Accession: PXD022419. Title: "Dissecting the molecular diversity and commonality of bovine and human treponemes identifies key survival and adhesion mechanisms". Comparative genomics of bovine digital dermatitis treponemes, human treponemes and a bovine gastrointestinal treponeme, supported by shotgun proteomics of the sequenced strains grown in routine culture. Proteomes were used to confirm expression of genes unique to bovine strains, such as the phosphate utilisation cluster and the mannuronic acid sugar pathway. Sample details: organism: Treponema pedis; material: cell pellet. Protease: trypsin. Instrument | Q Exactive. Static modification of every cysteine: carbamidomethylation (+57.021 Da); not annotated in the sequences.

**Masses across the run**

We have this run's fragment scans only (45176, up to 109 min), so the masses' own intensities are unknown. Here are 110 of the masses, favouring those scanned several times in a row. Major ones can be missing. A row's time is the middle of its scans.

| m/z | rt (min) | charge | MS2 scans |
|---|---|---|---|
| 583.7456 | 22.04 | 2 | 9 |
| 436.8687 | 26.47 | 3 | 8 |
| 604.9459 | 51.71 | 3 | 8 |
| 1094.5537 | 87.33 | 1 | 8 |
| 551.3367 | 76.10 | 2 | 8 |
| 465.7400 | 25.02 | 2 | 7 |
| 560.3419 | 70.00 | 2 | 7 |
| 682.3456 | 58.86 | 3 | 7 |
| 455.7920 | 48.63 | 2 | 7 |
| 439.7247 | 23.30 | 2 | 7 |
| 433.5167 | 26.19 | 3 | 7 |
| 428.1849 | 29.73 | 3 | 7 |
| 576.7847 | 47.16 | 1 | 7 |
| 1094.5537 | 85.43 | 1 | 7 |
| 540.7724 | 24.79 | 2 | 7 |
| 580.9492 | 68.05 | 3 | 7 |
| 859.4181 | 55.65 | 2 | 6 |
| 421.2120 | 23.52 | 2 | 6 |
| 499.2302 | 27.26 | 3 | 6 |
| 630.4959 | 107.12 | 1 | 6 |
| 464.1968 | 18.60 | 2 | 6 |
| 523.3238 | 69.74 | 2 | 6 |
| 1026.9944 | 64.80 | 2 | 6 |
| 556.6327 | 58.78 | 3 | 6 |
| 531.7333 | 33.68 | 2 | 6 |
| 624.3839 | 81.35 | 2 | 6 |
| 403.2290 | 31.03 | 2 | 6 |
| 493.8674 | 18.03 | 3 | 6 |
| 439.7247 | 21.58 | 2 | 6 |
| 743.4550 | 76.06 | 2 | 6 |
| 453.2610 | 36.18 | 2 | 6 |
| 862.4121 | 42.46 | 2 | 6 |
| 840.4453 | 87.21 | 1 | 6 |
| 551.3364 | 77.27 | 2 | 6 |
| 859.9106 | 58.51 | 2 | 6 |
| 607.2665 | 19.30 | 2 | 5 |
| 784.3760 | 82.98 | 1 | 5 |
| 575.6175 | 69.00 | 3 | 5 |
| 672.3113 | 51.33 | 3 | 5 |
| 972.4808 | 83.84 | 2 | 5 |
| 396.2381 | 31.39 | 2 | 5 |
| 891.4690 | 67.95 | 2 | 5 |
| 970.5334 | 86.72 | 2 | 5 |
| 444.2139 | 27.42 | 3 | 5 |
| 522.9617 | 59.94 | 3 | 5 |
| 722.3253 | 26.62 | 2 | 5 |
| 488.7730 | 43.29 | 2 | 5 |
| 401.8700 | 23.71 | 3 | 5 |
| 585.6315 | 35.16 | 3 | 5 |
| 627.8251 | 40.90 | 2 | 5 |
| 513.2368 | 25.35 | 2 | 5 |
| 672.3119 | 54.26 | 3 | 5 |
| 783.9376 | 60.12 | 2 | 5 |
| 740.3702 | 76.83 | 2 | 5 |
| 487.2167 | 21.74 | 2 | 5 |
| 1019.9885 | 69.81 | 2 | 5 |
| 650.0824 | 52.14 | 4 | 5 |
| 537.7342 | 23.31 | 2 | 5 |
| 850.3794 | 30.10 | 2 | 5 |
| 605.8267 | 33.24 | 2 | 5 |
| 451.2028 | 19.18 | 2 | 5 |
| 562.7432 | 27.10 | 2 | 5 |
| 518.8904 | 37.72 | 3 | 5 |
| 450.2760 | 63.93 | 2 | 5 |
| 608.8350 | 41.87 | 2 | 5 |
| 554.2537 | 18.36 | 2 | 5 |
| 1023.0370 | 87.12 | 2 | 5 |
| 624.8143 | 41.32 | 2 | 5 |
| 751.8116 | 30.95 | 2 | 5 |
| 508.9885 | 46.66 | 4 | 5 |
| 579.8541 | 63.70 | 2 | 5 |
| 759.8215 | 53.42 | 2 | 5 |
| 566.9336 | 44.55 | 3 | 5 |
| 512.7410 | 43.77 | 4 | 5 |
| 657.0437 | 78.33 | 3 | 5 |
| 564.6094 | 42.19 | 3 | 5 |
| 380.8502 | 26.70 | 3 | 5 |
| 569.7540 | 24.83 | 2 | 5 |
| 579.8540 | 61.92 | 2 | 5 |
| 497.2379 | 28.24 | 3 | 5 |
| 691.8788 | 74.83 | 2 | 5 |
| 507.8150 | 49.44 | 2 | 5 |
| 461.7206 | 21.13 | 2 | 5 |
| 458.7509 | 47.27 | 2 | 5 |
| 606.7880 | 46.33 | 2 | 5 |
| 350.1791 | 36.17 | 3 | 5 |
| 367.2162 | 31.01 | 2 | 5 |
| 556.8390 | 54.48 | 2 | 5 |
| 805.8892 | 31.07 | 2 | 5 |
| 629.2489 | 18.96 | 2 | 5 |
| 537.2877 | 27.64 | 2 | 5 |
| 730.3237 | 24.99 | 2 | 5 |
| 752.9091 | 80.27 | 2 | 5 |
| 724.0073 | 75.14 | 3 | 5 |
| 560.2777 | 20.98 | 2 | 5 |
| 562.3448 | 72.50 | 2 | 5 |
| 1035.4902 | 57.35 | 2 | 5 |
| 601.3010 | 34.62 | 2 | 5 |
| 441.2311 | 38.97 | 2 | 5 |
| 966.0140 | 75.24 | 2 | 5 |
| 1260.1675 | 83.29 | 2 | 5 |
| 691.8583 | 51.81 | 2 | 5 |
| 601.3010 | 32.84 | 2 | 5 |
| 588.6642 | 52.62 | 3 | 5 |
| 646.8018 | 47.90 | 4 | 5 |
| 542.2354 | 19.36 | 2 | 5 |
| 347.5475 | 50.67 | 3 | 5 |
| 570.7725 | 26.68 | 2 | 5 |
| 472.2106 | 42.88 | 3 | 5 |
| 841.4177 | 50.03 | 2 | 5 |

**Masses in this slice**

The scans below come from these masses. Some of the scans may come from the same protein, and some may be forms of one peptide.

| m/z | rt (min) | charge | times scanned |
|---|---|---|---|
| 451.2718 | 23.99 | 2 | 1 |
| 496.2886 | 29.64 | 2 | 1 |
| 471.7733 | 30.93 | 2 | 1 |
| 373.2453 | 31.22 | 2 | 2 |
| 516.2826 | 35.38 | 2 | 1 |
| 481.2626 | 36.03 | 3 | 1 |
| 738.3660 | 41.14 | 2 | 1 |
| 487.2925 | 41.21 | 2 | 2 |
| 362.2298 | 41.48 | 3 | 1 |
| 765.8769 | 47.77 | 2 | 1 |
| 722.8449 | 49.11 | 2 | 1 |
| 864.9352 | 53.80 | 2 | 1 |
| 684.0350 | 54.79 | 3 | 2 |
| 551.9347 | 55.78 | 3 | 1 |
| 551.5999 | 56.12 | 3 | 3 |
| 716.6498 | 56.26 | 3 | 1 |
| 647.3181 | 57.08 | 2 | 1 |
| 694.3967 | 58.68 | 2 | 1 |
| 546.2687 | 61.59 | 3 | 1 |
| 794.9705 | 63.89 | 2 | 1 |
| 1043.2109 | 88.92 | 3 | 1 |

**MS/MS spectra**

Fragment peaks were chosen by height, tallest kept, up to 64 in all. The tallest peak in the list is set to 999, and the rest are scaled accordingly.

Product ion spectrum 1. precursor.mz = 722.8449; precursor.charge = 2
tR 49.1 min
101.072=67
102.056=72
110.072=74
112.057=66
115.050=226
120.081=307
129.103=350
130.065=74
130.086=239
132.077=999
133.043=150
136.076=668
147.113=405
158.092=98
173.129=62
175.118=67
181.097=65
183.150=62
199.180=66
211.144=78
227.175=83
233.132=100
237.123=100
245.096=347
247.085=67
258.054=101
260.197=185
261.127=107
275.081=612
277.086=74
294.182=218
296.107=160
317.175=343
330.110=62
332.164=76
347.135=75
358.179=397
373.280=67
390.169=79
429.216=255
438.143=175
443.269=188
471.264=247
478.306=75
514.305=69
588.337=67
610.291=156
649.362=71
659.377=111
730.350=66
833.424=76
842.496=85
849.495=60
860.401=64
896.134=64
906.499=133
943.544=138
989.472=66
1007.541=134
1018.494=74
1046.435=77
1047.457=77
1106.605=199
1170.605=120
Possible peptides:
1. NCYTGSLM[+15.9949]EILK (99%)
Identified fragments: 147.113 = y1 +K, 260.197 = y2 +L, 373.280 = y3 +I, 649.362 = y5 +M[+15.9949]E, 906.499 = y8 +GSL, 1007.541 = y9 +T, 1170.605 = y10 +Y, 275.081 = b2 +NC, 438.143 = b3 +Y, 129.103 = y1-H2O, 130.086 = y1-NH3, 842.496 = y8-CH4SO, 943.544 = y9-CH4SO, 1106.605 = y10-CH4SO, 258.054 = b2-NH3, 247.085 = a2, 390.169 = internal LM[+15.9949]E, 102.056 = imm. E, 133.043 = imm. C(cam), 136.076 = imm. Y

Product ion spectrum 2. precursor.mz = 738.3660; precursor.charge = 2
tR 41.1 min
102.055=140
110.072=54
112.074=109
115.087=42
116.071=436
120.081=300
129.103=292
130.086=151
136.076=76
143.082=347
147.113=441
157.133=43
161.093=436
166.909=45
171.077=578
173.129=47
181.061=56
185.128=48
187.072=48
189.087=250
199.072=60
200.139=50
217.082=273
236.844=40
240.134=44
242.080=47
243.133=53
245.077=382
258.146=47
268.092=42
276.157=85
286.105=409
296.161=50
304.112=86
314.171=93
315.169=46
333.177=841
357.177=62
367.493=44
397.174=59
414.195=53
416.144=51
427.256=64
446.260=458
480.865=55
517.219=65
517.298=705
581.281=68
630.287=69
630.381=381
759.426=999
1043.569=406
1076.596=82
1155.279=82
Possible peptides:
1. STDEGNIEIAIGEK (99%)
Identified fragments: 147.113 = y1 +K, 276.157 = y2 +E, 333.177 = y3 +G, 446.260 = y4 +I, 517.298 = y5 +A, 630.381 = y6 +I, 759.426 = y7 +E, 1043.569 = y10 +GNI, 189.087 = b2 +ST, 304.112 = b3 +D, 129.103 = y1-H2O, 130.086 = y1-NH3, 258.146 = y2-H2O, 315.169 = y3-H2O, 171.077 = b2-H2O, 286.105 = b3-H2O, 161.093 = a2, 157.133 = internal IA-CO, 185.128 = internal IA, 187.072 = internal EG, 199.072 = internal TD-H2O, 217.082 = internal TD, 243.133 = internal IE, 245.077 = internal DE, 296.161 = internal EIA-H2O, 314.171 = internal EIA, 357.177 = internal NIE, 414.195 = internal EGNI, 416.144 = internal DEGN, 427.256 = internal IEIA, 102.055 = imm. E

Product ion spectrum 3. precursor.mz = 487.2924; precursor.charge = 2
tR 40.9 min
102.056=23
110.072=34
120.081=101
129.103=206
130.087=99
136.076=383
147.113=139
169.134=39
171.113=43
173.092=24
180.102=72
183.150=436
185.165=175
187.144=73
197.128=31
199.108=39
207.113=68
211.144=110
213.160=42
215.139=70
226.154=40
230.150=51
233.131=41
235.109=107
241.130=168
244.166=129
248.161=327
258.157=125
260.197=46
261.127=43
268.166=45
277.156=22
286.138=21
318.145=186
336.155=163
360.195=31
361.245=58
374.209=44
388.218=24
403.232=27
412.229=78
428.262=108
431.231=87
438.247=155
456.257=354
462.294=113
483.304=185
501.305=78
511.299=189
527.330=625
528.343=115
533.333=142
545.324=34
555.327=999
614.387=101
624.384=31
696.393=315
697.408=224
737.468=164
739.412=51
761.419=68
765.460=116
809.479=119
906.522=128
Possible peptides:
1. VLM[+15.9949]ILGSPK (90%)
Identified fragments: 147.113 = y1 +K, 244.166 = y2 +P, 388.218 = y4 +GS, 501.305 = y5 +L, 614.387 = y6 +I, 761.419 = y7 +M[+15.9949], 213.160 = b2 +VL, 360.195 = b3 +M[+15.9949], 129.103 = y1-H2O, 130.087 = y1-NH3, 226.154 = y2-H2O, 185.165 = a2
Probably co-isolated: TRPTVPIYATITK [z=3] - 248.161 = y2, 258.157 = b2, 361.245 = y3, 456.257 = b4, 462.294 = y4, 533.333 = y5, 555.327 = b5, 696.393 = y6, 765.460 = b7, 809.479 = y7

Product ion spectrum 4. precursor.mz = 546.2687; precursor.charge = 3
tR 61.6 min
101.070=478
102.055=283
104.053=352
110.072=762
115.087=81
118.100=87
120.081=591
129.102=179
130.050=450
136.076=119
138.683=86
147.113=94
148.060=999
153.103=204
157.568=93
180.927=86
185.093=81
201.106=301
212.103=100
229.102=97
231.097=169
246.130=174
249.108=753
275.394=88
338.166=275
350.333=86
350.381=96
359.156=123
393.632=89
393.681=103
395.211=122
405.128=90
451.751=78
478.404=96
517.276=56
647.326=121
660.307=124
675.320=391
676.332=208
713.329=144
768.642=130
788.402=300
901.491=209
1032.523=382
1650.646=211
Possible peptides:
1. KDFFHIIMPMQTE (99%)
Identified fragments: 148.060 = y1 +E, 249.108 = y2 +T, 675.320 = b5, 338.166 = b5^2+, 788.402 = b6 +I, 901.491 = b7 +I, 1032.523 = b8 +M, 130.050 = y1-H2O, 231.097 = y2-H2O, 359.156 = y3-H2O, 647.326 = a5, 201.106 = internal MP-CO, 229.102 = internal MP, 101.070 = imm. Q, 102.055 = imm. E, 104.053 = imm. M, 110.072 = imm. H, 120.081 = imm. F

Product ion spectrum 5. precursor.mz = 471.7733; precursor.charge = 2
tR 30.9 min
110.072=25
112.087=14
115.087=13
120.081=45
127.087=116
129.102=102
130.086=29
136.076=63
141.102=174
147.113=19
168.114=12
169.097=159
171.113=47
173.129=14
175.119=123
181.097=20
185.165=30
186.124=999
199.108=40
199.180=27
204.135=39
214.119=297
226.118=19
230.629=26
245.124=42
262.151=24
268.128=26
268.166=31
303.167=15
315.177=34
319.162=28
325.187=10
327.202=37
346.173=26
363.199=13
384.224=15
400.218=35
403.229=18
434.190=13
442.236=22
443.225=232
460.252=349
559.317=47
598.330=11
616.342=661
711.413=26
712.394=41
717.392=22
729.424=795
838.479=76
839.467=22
Possible peptides:
1. NVIGVPTSR (99%)
Identified fragments: 175.119 = y1 +R, 262.151 = y2 +S, 363.199 = y3 +T, 460.252 = y4 +P, 230.629 = y4^2+, 559.317 = y5 +V, 616.342 = y6 +G, 729.424 = y7 +I, 214.119 = b2 +NV, 327.202 = b3 +I, 384.224 = b4 +G, 245.124 = y2-NH3, 346.173 = y3-NH3, 442.236 = y4-H2O, 443.225 = y4-NH3, 598.330 = y6-H2O, 711.413 = y7-H2O, 712.394 = y7-NH3, 186.124 = a2, 171.113 = internal IG, 181.097 = internal PT-H2O, 199.108 = internal PT, 112.087 = imm. R-NH3

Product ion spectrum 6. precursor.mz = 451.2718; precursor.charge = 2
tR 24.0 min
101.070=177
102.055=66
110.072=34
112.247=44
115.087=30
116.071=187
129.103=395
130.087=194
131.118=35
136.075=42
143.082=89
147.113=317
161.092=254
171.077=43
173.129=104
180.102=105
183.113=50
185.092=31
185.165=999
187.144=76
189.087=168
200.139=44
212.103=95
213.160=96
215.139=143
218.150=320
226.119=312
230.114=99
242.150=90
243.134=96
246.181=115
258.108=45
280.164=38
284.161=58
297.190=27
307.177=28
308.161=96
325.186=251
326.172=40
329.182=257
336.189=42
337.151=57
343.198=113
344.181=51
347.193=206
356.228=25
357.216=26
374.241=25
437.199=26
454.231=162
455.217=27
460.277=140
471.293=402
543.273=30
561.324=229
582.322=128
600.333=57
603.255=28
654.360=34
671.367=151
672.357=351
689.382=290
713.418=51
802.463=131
Possible peptides:
1. VIQTIEAK (99%)
Identified fragments: 147.113 = y1 +K, 218.150 = y2 +A, 347.193 = y3 +E, 460.277 = y4 +I, 561.324 = y5 +T, 689.382 = y6 +Q, 802.463 = y7 +I, 213.160 = b2 +VI, 129.103 = y1-H2O, 130.087 = y1-NH3, 200.139 = y2-H2O, 329.182 = y3-H2O, 671.367 = y6-H2O, 672.357 = y6-NH3, 336.189 = y6-H2O^2+, 185.165 = a2, 187.144 = internal TI-CO, 212.103 = internal QT-H2O, 215.139 = internal TI, 230.114 = internal QT, 242.150 = internal IQ, 243.134 = internal IE, 325.186 = internal IQT-H2O, 326.172 = internal TIE-H2O, 343.198 = internal IQT, 344.181 = internal TIE, 101.070 = imm. Q, 102.055 = imm. E
Probably co-isolated: TSLEPQVK [z=2] - 189.087 = b2, 246.181 = y2, 374.241 = y3, 471.293 = y4, 600.333 = y5, 713.418 = y6

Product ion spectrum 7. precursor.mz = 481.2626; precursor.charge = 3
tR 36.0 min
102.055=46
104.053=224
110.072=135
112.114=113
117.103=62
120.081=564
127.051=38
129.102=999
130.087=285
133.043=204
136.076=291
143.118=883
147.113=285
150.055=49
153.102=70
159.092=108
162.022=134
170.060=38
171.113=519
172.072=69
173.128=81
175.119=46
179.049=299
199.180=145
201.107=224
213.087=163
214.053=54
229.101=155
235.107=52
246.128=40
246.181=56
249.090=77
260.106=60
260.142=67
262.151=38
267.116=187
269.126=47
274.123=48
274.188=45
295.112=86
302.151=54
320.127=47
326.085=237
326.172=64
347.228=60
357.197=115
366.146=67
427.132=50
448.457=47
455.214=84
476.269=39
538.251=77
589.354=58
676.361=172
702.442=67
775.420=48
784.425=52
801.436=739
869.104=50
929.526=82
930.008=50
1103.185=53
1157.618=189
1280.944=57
Possible peptides:
1. IGNPMKPDIETVK (99%)
Identified fragments: 147.113 = y1 +K, 246.181 = y2 +V, 347.228 = y3 +T, 476.269 = y4 +E, 589.354 = y5 +I, 801.436 = y7 +PD, 929.526 = y8 +K, 1157.618 = y10 +PM, 171.113 = b2 +IG, 129.102 = y1-H2O, 130.087 = y1-NH3, 153.102 = b2-H2O, 143.118 = a2, 269.126 = internal GNP, 326.172 = internal PDI, 357.197 = internal PMK, 455.214 = internal PDIE, 102.055 = imm. E, 104.053 = imm. M

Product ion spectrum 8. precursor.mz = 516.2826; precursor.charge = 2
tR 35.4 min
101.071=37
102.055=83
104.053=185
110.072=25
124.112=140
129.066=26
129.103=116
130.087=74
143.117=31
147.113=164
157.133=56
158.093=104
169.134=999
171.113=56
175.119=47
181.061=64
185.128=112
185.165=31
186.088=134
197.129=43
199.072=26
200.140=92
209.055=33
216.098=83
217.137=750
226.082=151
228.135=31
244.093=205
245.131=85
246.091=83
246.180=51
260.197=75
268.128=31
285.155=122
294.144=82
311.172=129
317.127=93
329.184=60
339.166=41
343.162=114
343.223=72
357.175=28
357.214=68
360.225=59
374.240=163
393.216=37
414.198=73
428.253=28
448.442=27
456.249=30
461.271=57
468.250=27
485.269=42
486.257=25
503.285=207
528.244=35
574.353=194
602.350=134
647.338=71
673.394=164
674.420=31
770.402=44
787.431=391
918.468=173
Possible peptides:
1. IMNAVENLK (99%)
Identified fragments: 147.113 = y1 +K, 260.197 = y2 +L, 374.240 = y3 +N, 503.285 = y4 +E, 602.350 = y5 +V, 673.394 = y6 +A, 787.431 = y7 +N, 918.468 = y8 +M, 245.131 = b2 +IM, 129.103 = y1-H2O, 130.087 = y1-NH3, 357.214 = y3-NH3, 485.269 = y4-H2O, 486.257 = y4-NH3, 770.402 = y7-NH3, 217.137 = a2, 285.155 = internal NAV, 317.127 = internal MNA, 343.162 = internal VEN, 414.198 = internal NAVE, 102.055 = imm. E, 104.053 = imm. M
Probably co-isolated: ENLVLTNVK [z=2] - 244.093 = b2, 246.180 = y2, 357.175 = b3, 360.225 = y3, 461.271 = y4, 574.353 = y5

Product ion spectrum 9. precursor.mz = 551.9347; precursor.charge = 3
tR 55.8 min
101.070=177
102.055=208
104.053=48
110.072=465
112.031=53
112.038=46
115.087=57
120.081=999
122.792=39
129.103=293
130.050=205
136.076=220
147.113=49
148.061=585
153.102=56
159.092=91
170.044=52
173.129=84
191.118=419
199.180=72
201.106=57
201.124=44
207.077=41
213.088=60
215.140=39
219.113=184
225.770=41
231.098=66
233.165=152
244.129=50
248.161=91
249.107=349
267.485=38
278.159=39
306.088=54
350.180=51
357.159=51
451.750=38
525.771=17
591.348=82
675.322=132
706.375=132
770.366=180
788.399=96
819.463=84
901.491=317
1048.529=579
Possible peptides:
1. KDFFHIIM[+15.9949]PMQTE as its M+1 isotope (98%)
Identified fragments: 148.061 = y1 +E, 249.107 = y2 +T, 244.129 = b2 +KD, 675.322 = b5 +FFH, 788.399 = b6 +I, 901.491 = b7 +I, 1048.529 = b8 +M[+15.9949], 130.050 = y1-H2O, 231.098 = y2-H2O, 357.159 = internal PMQ, 101.070 = imm. Q, 102.055 = imm. E, 104.053 = imm. M, 110.072 = imm. H, 120.081 = imm. F

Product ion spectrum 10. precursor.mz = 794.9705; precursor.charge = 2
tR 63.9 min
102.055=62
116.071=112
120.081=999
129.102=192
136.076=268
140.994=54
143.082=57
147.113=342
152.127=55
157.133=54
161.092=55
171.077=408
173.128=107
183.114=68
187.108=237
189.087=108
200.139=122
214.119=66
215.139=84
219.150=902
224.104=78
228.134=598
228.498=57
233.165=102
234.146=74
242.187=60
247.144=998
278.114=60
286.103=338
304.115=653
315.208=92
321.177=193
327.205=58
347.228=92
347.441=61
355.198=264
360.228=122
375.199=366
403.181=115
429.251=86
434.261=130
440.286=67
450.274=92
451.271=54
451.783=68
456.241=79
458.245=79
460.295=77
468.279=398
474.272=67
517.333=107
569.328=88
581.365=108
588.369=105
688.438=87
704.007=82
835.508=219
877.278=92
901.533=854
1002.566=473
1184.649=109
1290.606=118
Possible peptides:
1. VFLNITPGSLIISSK (99%)
Identified fragments: 147.113 = y1 +K, 234.146 = y2 +S, 321.177 = y3 +S, 434.261 = y4 +I, 901.533 = y9, 451.271 = y9^2+, 247.144 = b2 +VF, 360.228 = b3 +L, 474.272 = b4 +N, 129.102 = y1-H2O, 219.150 = a2, 200.139 = internal LN-CO, 215.139 = internal IT, 228.134 = internal LN, 355.198 = internal PGSL, 468.279 = internal PGSLI, 581.365 = internal PGSLII, 120.081 = imm. F

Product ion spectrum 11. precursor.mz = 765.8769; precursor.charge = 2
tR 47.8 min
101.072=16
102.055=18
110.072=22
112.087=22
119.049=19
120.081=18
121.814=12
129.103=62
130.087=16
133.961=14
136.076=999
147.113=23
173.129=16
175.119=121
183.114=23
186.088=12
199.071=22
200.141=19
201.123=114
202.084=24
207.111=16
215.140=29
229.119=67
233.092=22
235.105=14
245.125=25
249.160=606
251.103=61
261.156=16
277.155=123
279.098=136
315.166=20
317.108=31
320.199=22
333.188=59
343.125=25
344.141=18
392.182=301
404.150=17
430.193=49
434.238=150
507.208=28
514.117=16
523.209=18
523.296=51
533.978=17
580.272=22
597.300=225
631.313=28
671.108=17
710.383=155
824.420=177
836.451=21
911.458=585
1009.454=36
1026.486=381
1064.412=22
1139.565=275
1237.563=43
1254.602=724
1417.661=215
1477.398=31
Possible peptides:
1. IYDLDSNLYTASR (99%)
Identified fragments: 175.119 = y1 +R, 333.188 = y3 +AS, 434.238 = y4 +T, 597.300 = y5 +Y, 710.383 = y6 +L, 824.420 = y7 +N, 911.458 = y8 +S, 1026.486 = y9 +D, 1139.565 = y10 +L, 1254.602 = y11 +D, 1417.661 = y12 +Y, 277.155 = b2 +IY, 392.182 = b3 +D, 245.125 = y2-NH3, 580.272 = y5-NH3, 1009.454 = y9-NH3, 1237.563 = y11-NH3, 249.160 = a2, 201.123 = internal DL-CO, 202.084 = internal SN, 229.119 = internal DL, 251.103 = internal YD-CO, 279.098 = internal YD, 315.166 = internal SNL, 317.108 = internal DSN, 430.193 = internal LDSN, 507.208 = internal YDLD, 112.087 = imm. R-NH3, 136.076 = imm. Y

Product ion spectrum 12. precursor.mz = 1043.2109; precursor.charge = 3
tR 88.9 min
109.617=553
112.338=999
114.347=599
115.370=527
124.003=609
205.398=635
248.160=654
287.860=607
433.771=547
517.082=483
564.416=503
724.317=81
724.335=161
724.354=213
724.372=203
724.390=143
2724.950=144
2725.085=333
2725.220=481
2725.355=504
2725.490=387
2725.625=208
Possible peptides: no reliable match

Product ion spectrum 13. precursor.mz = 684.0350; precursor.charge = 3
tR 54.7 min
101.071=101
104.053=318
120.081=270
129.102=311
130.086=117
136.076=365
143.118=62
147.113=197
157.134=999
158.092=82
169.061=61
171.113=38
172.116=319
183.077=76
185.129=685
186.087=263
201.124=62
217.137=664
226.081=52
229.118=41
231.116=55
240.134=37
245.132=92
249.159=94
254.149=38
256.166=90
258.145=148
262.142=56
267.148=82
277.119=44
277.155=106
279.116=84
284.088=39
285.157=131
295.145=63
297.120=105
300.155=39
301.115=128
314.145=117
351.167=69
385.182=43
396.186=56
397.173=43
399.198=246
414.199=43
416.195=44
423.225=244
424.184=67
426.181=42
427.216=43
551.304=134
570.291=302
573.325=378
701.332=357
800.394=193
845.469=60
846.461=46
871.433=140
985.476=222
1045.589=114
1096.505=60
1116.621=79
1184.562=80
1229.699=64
Possible peptides:
1. MLNADLYLASLGSKPTLDK (99%)
Identified fragments: 147.113 = y1 +K, 262.142 = y2 +D, 573.325 = y5 +PTL, 845.469 = y8 +GSK, 1045.589 = y10 +SL, 1116.621 = y11 +A, 1229.699 = y12 +L, 846.461 = y16^2+, 245.132 = b2 +ML, 129.102 = y1-H2O, 130.086 = y1-NH3, 217.137 = a2, 240.134 = internal SLG-H2O, 258.145 = internal SLG, 300.155 = internal ADL, 301.115 = internal NAD, 414.199 = internal LNAD, 427.216 = internal PTLD, 104.053 = imm. M, 136.076 = imm. Y
Probably co-isolated: ALAQNAVMFFEK [z=2] - 185.129 = b2, 256.166 = b3, 423.225 = y3, 570.291 = y4, 701.332 = y5, 871.433 = y7, 985.476 = y8

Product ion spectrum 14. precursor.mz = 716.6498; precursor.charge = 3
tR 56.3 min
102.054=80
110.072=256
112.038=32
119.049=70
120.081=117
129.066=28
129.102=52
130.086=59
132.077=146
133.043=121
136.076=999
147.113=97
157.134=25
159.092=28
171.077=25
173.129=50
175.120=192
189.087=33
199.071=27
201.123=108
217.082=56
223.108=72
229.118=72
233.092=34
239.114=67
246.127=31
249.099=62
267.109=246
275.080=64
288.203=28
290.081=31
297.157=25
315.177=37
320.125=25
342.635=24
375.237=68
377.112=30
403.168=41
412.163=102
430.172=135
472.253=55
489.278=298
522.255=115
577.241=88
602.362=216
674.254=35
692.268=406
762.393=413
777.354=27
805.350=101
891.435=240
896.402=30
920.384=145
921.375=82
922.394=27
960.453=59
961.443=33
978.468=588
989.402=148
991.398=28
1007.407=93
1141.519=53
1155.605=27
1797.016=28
Possible peptides:
1. HEYFDLDSYSECLNSIR (99%)
Identified fragments: 175.120 = y1 +R, 288.203 = y2 +I, 375.237 = y3 +S, 489.278 = y4 +N, 602.362 = y5 +L, 762.393 = y6 +C, 891.435 = y7 +E, 978.468 = y8 +S, 267.109 = b2 +HE, 430.172 = b3 +Y, 577.241 = b4 +F, 692.268 = b5 +D, 805.350 = b6 +L, 920.384 = b7 +D, 1007.407 = b8 +S, 472.253 = y4-NH3, 960.453 = y8-H2O, 961.443 = y8-NH3, 777.354 = y13-H2O^2+, 249.099 = b2-H2O, 412.163 = b3-H2O, 674.254 = b5-H2O, 989.402 = b8-H2O, 239.114 = a2, 173.129 = internal SI-CO, 189.087 = internal SE-CO, 199.071 = internal SE-H2O, 201.123 = internal SI, 217.082 = internal SE, 229.118 = internal DL, 290.081 = internal EC, 377.112 = internal SEC, 102.054 = imm. E, 110.072 = imm. H, 120.081 = imm. F, 133.043 = imm. C(cam), 136.076 = imm. Y

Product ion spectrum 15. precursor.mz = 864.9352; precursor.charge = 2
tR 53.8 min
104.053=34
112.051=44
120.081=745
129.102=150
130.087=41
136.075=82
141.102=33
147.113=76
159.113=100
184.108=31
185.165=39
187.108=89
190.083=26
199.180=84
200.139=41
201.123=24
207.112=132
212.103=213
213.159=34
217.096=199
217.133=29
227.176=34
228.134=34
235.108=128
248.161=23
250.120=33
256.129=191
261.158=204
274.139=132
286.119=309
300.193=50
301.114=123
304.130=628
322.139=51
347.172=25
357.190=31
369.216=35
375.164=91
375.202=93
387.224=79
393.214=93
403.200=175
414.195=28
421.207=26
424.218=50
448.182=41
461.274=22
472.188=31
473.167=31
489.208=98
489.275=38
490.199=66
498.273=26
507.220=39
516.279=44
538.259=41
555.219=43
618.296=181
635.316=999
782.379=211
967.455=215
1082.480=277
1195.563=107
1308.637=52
Possible peptides:
1. FSSVLIDGQFPNYNK (99%)
Identified fragments: 147.113 = y1 +K, 261.158 = y2 +N, 424.218 = y3 +Y, 538.259 = y4 +N, 635.316 = y5 +P, 782.379 = y6 +F, 967.455 = y8 +GQ, 1082.480 = y9 +D, 1195.563 = y10 +I, 1308.637 = y11 +L, 235.108 = b2 +FS, 322.139 = b3 +S, 421.207 = b4 +V, 129.102 = y1-H2O, 130.087 = y1-NH3, 618.296 = y5-NH3, 217.096 = b2-H2O, 304.130 = b3-H2O, 403.200 = b4-H2O, 516.279 = b5-H2O, 207.112 = a2, 393.214 = a4, 159.113 = internal SV-CO, 184.108 = internal PN-CO, 185.165 = internal VL-CO, 187.108 = internal SV, 199.180 = internal LI-CO, 212.103 = internal PN, 213.159 = internal VL, 227.176 = internal LI, 256.129 = internal SSV-H2O, 274.139 = internal SSV, 300.193 = internal SVL, 301.114 = internal DGQ, 375.164 = internal PNY, 387.224 = internal SSVL, 414.195 = internal IDGQ, 448.182 = internal DGQF, 489.208 = internal PNYN, 120.081 = imm. F, 136.075 = imm. Y

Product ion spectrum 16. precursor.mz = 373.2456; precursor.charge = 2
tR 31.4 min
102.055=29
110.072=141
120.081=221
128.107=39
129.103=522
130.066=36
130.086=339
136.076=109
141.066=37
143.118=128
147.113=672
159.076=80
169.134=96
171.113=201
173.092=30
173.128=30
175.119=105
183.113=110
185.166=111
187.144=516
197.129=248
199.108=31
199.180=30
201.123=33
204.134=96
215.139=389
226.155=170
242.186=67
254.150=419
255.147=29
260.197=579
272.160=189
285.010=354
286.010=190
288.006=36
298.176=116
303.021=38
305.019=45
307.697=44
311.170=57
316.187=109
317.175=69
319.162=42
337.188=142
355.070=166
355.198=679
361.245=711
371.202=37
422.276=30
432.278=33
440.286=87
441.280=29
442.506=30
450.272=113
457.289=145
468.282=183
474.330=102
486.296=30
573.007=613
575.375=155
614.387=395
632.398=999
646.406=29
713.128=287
Possible peptides:
1. IGTITLK (98%)
Identified fragments: 147.113 = y1 +K, 260.197 = y2 +L, 361.245 = y3 +T, 474.330 = y4 +I, 575.375 = y5 +T, 632.398 = y6 +G, 171.113 = b2 +IG, 272.160 = b3 +T, 486.296 = b5 +IT, 129.103 = y1-H2O, 130.086 = y1-NH3, 242.186 = y2-H2O, 614.387 = y6-H2O, 307.697 = y6-H2O^2+, 254.150 = b3-H2O, 468.282 = b5-H2O, 143.118 = a2, 141.066 = internal GT-H2O, 159.076 = internal GT, 187.144 = internal TI-CO, 197.129 = internal TI-H2O, 215.139 = internal TI, 298.176 = internal TIT-H2O, 316.187 = internal TIT

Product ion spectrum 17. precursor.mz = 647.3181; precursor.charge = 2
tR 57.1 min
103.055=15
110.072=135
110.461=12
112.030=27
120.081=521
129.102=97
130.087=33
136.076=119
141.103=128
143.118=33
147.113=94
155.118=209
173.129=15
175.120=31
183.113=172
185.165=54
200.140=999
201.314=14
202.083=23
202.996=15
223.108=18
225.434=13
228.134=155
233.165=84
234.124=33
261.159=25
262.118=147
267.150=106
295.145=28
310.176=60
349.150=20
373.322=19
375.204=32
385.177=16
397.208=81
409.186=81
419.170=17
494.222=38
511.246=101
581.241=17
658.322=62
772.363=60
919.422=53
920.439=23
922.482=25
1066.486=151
Possible peptides:
1. NIFFNFNSYK (99%)
Identified fragments: 147.113 = y1 +K, 310.176 = y2 +Y, 397.208 = y3 +S, 511.246 = y4 +N, 658.322 = y5 +F, 772.363 = y6 +N, 919.422 = y7 +F, 1066.486 = y8 +F, 228.134 = b2 +NI, 375.204 = b3 +F, 129.102 = y1-H2O, 130.087 = y1-NH3, 494.222 = y4-NH3, 200.140 = a2, 202.083 = internal NS, 233.165 = internal IF-CO, 234.124 = internal FN-CO, 261.159 = internal IF, 262.118 = internal FN, 267.150 = internal FF-CO, 295.145 = internal FF, 349.150 = internal FNS, 409.186 = internal FFN, 120.081 = imm. F, 136.076 = imm. Y

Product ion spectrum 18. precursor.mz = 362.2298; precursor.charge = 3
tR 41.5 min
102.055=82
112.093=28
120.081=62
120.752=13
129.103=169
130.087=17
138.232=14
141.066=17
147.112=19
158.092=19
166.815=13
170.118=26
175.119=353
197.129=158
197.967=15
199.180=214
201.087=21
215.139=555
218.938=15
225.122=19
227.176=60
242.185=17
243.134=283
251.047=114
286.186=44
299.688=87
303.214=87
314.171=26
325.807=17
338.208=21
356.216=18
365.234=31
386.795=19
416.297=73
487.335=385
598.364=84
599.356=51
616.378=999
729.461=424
Possible peptides:
1. IELIEALKR (99%)
Identified fragments: 175.119 = y1 +R, 303.214 = y2 +K, 416.297 = y3 +L, 487.335 = y4 +A, 616.378 = y5 +E, 729.461 = y6 +I, 365.234 = y6^2+, 243.134 = b2 +IE, 356.216 = b3 +L, 158.092 = y1-NH3, 286.186 = y2-NH3, 598.364 = y5-H2O, 599.356 = y5-NH3, 299.688 = y5-H2O^2+, 225.122 = b2-H2O, 338.208 = b3-H2O, 215.139 = a2, 199.180 = internal LI-CO, 201.087 = internal EA, 227.176 = internal LI, 242.185 = internal LK, 314.171 = internal IEA, 102.055 = imm. E

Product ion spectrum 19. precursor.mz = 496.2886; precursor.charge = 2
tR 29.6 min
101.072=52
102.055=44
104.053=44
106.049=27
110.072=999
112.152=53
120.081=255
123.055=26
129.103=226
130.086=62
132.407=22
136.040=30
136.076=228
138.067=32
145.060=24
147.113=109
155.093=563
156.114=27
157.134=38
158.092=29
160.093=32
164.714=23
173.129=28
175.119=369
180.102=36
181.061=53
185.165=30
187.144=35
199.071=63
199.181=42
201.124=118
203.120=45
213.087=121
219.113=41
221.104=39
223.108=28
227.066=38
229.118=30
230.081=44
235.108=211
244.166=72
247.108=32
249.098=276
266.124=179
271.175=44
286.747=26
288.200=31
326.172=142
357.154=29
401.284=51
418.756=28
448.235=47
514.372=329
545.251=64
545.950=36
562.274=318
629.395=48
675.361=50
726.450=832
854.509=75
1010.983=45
Possible peptides:
1. HQPDIIIR (99%)
Identified fragments: 175.119 = y1 +R, 288.200 = y2 +I, 401.284 = y3 +I, 514.372 = y4 +I, 629.395 = y5 +D, 726.450 = y6 +P, 854.509 = y7 +Q, 266.124 = b2 +HQ, 158.092 = y1-NH3, 271.175 = y2-NH3, 418.756 = y7-H2O^2+, 249.098 = b2-NH3, 201.124 = internal DI-CO, 213.087 = internal PD, 229.118 = internal DI, 326.172 = internal PDI, 101.072 = imm. Q, 110.072 = imm. H

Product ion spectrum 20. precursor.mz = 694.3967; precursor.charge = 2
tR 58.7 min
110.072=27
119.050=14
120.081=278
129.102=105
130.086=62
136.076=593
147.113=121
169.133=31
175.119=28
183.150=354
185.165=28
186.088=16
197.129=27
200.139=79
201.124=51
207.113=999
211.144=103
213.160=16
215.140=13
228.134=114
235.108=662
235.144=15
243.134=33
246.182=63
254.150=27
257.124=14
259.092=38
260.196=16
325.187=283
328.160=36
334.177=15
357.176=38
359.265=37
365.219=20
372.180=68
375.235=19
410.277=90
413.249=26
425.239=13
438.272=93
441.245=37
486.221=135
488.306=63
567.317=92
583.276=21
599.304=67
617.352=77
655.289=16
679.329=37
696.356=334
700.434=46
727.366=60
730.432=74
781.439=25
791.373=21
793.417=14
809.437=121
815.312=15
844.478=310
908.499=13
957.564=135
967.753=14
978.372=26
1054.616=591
Possible peptides:
1. AYVPINIEEIVK (99%)
Identified fragments: 147.113 = y1 +K, 246.182 = y2 +V, 359.265 = y3 +I, 488.306 = y4 +E, 617.352 = y5 +E, 730.432 = y6 +I, 844.478 = y7 +N, 957.564 = y8 +I, 1054.616 = y9 +P, 235.108 = b2 +AY, 334.177 = b3 +V, 129.102 = y1-H2O, 130.086 = y1-NH3, 207.113 = a2, 169.133 = internal VP-CO, 183.150 = internal PI-CO, 185.165 = internal IV-CO, 197.129 = internal VP, 200.139 = internal IN-CO, 211.144 = internal PI, 213.160 = internal IV, 215.140 = internal IE-CO, 228.134 = internal IN, 243.134 = internal IE, 259.092 = internal EE, 325.187 = internal PIN, 357.176 = internal NIE, 372.180 = internal IEE, 438.272 = internal PINI, 486.221 = internal NIEE, 567.317 = internal PINIE, 696.356 = internal PINIEE, 136.076 = imm. Y

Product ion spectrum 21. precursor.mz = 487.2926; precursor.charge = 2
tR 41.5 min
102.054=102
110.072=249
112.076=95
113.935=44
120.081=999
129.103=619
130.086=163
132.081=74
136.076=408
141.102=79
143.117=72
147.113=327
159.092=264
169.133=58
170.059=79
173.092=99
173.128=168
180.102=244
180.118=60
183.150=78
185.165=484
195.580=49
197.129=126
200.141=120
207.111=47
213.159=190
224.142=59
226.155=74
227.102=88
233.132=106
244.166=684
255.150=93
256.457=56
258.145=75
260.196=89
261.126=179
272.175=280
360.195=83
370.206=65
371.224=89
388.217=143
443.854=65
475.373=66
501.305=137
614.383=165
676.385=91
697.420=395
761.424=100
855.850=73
Same precursor as scan 3. Recurring here: scan 3's b2, b3, y1, y2, y4, y5, y6 and y7.
Possible peptides:
1. VLM[+15.9949]ILGSPK (99%)
Identified fragments: 147.113 = y1 +K, 244.166 = y2 +P, 388.217 = y4 +GS, 501.305 = y5 +L, 614.383 = y6 +I, 761.424 = y7 +M[+15.9949], 213.159 = b2 +VL, 360.195 = b3 +M[+15.9949], 129.103 = y1-H2O, 130.086 = y1-NH3, 226.155 = y2-H2O, 370.206 = y4-H2O, 697.420 = y7-CH4SO, 185.165 = a2, 258.145 = internal LGS

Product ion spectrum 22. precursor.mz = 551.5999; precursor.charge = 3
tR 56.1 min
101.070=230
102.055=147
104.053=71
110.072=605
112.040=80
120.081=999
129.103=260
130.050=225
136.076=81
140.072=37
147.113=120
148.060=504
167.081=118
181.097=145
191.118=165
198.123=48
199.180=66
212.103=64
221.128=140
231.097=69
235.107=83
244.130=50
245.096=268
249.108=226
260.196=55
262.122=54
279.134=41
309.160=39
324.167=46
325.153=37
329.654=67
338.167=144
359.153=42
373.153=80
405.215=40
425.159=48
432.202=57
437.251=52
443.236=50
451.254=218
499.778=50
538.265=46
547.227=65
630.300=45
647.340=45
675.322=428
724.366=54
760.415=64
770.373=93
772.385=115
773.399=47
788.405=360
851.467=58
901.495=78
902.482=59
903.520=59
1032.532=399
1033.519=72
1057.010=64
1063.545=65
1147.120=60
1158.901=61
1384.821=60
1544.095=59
Compared with scan 4, the neutral mass is about 15.99 Da heavier. Shared peaks include that scan's b5, b5^2+, b6, b7, b8, y1 and y2.
Possible peptides:
1. KDFFHIIMPM[+15.9949]QTE (98%)
Identified fragments: 148.060 = y1 +E, 249.108 = y2 +T, 244.130 = b2 +KD, 538.265 = b4 +FF, 675.322 = b5 +H, 338.167 = b5^2+, 788.405 = b6 +I, 901.495 = b7 +I, 451.254 = b7^2+, 1032.532 = b8 +M, 130.050 = y1-H2O, 231.097 = y2-H2O, 359.153 = y3-H2O, 329.654 = b5-NH3^2+, 630.300 = b10-NH3^2+, 760.415 = a6, 245.096 = internal PM[+15.9949], 373.153 = internal PM[+15.9949]Q, 432.202 = internal FFH, 547.227 = internal DFFH, 101.070 = imm. Q, 102.055 = imm. E, 104.053 = imm. M, 110.072 = imm. H, 120.081 = imm. F

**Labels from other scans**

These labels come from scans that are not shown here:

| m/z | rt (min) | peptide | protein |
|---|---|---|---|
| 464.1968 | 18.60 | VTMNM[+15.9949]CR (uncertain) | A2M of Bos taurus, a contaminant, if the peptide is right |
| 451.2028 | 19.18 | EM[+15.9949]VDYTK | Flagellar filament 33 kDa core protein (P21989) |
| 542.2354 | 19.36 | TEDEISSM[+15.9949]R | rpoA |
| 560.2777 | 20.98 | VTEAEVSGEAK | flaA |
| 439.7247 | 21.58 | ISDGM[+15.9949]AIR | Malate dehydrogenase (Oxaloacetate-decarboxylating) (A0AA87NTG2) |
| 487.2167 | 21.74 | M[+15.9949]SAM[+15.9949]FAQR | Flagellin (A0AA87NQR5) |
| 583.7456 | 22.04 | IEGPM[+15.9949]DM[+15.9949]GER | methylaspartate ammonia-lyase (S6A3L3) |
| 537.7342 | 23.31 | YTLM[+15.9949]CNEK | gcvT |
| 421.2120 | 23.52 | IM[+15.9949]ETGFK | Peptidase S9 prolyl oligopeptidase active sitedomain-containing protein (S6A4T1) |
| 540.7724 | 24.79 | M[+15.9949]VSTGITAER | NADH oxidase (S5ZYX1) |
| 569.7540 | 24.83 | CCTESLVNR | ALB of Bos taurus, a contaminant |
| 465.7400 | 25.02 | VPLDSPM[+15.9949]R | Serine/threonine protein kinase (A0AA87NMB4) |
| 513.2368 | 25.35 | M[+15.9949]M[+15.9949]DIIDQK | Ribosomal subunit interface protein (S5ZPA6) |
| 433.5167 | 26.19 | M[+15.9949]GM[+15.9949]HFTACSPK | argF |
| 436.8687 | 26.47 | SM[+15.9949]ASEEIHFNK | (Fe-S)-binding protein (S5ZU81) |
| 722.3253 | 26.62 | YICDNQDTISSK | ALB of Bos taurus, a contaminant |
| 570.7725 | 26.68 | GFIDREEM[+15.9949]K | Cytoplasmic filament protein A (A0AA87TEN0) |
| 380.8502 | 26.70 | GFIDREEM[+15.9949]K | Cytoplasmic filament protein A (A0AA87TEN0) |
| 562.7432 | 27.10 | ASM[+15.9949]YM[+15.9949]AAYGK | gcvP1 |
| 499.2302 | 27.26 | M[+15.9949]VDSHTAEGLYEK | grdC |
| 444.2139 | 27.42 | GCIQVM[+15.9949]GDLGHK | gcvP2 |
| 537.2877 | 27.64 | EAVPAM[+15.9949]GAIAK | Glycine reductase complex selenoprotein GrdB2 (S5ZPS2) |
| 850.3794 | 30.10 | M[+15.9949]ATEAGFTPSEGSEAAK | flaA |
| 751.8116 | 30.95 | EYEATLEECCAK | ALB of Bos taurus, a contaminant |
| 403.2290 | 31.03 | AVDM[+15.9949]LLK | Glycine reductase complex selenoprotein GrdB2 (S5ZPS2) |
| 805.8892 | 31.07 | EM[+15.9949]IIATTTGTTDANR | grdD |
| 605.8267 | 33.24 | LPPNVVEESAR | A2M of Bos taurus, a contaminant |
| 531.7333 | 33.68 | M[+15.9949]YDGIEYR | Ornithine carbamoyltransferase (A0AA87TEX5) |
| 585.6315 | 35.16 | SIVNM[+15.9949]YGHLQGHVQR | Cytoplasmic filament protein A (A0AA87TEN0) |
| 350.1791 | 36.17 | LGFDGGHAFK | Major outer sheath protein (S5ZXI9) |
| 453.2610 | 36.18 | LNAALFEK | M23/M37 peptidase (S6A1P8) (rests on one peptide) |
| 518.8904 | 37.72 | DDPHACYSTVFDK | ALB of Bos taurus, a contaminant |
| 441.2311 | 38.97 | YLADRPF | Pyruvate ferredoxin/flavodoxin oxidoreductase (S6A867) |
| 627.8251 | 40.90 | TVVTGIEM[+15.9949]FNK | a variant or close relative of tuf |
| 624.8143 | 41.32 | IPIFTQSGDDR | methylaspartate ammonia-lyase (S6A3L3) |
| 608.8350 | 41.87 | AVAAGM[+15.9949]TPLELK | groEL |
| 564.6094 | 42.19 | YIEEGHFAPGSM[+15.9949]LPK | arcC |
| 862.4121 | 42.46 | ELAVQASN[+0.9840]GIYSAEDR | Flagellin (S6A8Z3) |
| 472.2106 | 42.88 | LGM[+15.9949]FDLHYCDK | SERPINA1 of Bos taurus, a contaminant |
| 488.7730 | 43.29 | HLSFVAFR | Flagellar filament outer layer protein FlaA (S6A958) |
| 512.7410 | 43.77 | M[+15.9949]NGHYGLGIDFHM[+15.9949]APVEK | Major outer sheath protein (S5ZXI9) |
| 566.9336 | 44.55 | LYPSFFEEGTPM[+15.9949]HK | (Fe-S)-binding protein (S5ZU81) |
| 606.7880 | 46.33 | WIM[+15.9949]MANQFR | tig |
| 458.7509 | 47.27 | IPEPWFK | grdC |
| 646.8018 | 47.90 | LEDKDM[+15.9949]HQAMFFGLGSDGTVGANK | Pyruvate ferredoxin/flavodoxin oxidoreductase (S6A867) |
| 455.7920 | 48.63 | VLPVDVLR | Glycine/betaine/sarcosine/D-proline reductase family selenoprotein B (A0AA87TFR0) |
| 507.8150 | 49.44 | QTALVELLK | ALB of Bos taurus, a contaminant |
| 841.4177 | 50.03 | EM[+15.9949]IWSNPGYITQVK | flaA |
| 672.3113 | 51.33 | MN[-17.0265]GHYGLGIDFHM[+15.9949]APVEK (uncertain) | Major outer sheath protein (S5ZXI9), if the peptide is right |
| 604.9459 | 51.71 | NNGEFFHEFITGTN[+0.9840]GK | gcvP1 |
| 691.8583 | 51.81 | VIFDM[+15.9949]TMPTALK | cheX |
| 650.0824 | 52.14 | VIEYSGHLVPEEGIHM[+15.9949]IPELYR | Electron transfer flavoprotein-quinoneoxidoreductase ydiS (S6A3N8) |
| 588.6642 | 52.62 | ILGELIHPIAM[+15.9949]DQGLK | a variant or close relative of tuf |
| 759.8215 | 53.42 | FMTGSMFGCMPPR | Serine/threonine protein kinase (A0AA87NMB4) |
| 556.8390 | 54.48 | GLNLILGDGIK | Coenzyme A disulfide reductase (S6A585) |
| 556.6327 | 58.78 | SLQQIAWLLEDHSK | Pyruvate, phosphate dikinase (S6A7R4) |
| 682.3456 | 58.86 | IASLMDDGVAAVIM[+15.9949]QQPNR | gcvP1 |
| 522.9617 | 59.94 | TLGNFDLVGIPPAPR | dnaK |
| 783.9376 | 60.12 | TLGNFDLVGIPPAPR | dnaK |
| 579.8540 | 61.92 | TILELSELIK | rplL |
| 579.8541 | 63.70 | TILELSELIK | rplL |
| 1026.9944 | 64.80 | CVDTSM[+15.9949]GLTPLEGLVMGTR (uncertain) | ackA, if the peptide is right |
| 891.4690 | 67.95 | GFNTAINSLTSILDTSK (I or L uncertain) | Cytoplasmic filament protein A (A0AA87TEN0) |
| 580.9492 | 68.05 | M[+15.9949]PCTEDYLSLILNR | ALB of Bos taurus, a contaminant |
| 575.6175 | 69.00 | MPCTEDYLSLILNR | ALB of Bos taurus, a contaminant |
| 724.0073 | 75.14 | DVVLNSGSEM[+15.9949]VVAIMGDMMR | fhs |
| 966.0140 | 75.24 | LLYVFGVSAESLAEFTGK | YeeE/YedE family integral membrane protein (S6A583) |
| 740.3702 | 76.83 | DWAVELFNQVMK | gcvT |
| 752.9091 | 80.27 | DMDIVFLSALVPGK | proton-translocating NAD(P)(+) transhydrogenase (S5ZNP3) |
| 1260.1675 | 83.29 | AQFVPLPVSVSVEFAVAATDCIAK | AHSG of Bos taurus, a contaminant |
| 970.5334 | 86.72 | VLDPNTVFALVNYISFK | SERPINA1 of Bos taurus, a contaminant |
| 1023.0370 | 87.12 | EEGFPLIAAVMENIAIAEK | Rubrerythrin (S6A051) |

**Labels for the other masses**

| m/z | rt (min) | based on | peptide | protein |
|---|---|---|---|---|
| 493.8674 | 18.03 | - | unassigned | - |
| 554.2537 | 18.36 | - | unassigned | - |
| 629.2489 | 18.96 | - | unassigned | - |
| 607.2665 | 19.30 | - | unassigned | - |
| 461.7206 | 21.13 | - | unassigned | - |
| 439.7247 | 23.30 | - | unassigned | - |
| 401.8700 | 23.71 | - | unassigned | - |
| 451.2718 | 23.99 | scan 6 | VIQTIEAK | Iron compound ABC transporter periplasmic iron compound-binding protein (S5ZRD8) |
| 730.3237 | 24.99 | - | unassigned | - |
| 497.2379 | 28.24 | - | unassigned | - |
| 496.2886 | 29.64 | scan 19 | HQPDIIIR | Iron compound ABC transporter periplasmic iron compound-binding protein (S5ZRD8) |
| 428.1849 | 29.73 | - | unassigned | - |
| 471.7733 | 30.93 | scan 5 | NVIGVPTSR | Iron compound ABC transporter periplasmic iron compound-binding protein (S5ZRD8) |
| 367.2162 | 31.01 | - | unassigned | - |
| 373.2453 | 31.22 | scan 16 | IGTITLK | Iron compound ABC transporter periplasmic iron compound-binding protein (S5ZRD8) |
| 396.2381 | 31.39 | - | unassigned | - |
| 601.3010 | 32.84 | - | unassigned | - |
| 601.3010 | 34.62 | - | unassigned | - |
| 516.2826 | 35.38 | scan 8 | IMNAVENLK | Iron compound ABC transporter periplasmic iron compound-binding protein (S5ZRD8) |
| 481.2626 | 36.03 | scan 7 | IGNPMKPDIETVK | Iron compound ABC transporter periplasmic iron compound-binding protein (S5ZRD8) |
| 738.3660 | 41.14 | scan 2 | STDEGNIEIAIGEK | dnaN |
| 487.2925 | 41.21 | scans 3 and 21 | VLM[+15.9949]ILGSPK | Iron compound ABC transporter periplasmic iron compound-binding protein (S5ZRD8) |
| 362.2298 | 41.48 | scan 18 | IELIEALKR | dnaN |
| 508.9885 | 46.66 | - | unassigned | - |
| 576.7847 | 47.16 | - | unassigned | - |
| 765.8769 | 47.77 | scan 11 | IYDLDSNLYTASR | Iron compound ABC transporter periplasmic iron compound-binding protein (S5ZRD8) |
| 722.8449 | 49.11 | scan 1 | NCYTGSLM[+15.9949]EILK | Iron compound ABC transporter periplasmic iron compound-binding protein (S5ZRD8) |
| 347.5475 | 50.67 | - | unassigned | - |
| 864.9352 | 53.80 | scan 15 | FSSVLIDGQFPNYNK | dnaN |
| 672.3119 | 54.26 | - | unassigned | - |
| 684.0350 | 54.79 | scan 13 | MLNADLYLASLGSKPTLDK | Iron compound ABC transporter periplasmic iron compound-binding protein (S5ZRD8) |
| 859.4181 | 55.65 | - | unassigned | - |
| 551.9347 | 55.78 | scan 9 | KDFFHIIM[+15.9949]PMQTE as its M+1 isotope | dnaN |
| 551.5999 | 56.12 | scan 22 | KDFFHIIMPM[+15.9949]QTE | dnaN |
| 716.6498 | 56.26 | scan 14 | HEYFDLDSYSECLNSIR | Iron compound ABC transporter periplasmic iron compound-binding protein (S5ZRD8) |
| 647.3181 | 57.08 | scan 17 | NIFFNFNSYK | dnaN |
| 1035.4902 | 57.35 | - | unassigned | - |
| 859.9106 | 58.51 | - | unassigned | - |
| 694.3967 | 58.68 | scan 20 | AYVPINIEEIVK | Iron compound ABC transporter periplasmic iron compound-binding protein (S5ZRD8) |
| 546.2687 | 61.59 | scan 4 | KDFFHIIMPMQTE | dnaN |
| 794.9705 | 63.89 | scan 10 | VFLNITPGSLIISSK | dnaN |
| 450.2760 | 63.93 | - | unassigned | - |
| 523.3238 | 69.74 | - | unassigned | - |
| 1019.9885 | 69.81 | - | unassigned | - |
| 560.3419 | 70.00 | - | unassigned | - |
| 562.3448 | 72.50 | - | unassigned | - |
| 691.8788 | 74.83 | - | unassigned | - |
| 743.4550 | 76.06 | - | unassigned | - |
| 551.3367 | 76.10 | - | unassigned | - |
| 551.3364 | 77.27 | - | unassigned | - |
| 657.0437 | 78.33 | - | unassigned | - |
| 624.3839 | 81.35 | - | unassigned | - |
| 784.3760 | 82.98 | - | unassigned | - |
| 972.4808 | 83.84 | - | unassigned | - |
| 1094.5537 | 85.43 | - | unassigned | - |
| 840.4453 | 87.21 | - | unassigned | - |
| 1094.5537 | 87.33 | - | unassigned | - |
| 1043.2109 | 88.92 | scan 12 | unassigned | - |
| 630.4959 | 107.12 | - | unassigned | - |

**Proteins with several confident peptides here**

- Scans 1, 3, 5, 6, 7, 8, 11, 13, 14, 16, 19, 20 and 21: 12 peptides of Iron compound ABC transporter periplasmic iron compound-binding protein (TPE_0067, S5ZRD8, Treponema pedis). These scans cover residues 64-72, 85-116, 125-141, 143-149, 156-163, 179-187, 195-206, 220-239, 273-285 and 289-297 of its 311 residues.
- Scans 2, 4, 9, 10, 15, 17, 18 and 22: 6 peptides of Beta sliding clamp (dnaN, S5ZL25, Treponema pedis). These scans cover residues 208-246, 261-269, 281-295 and 355-367 of its 367 residues.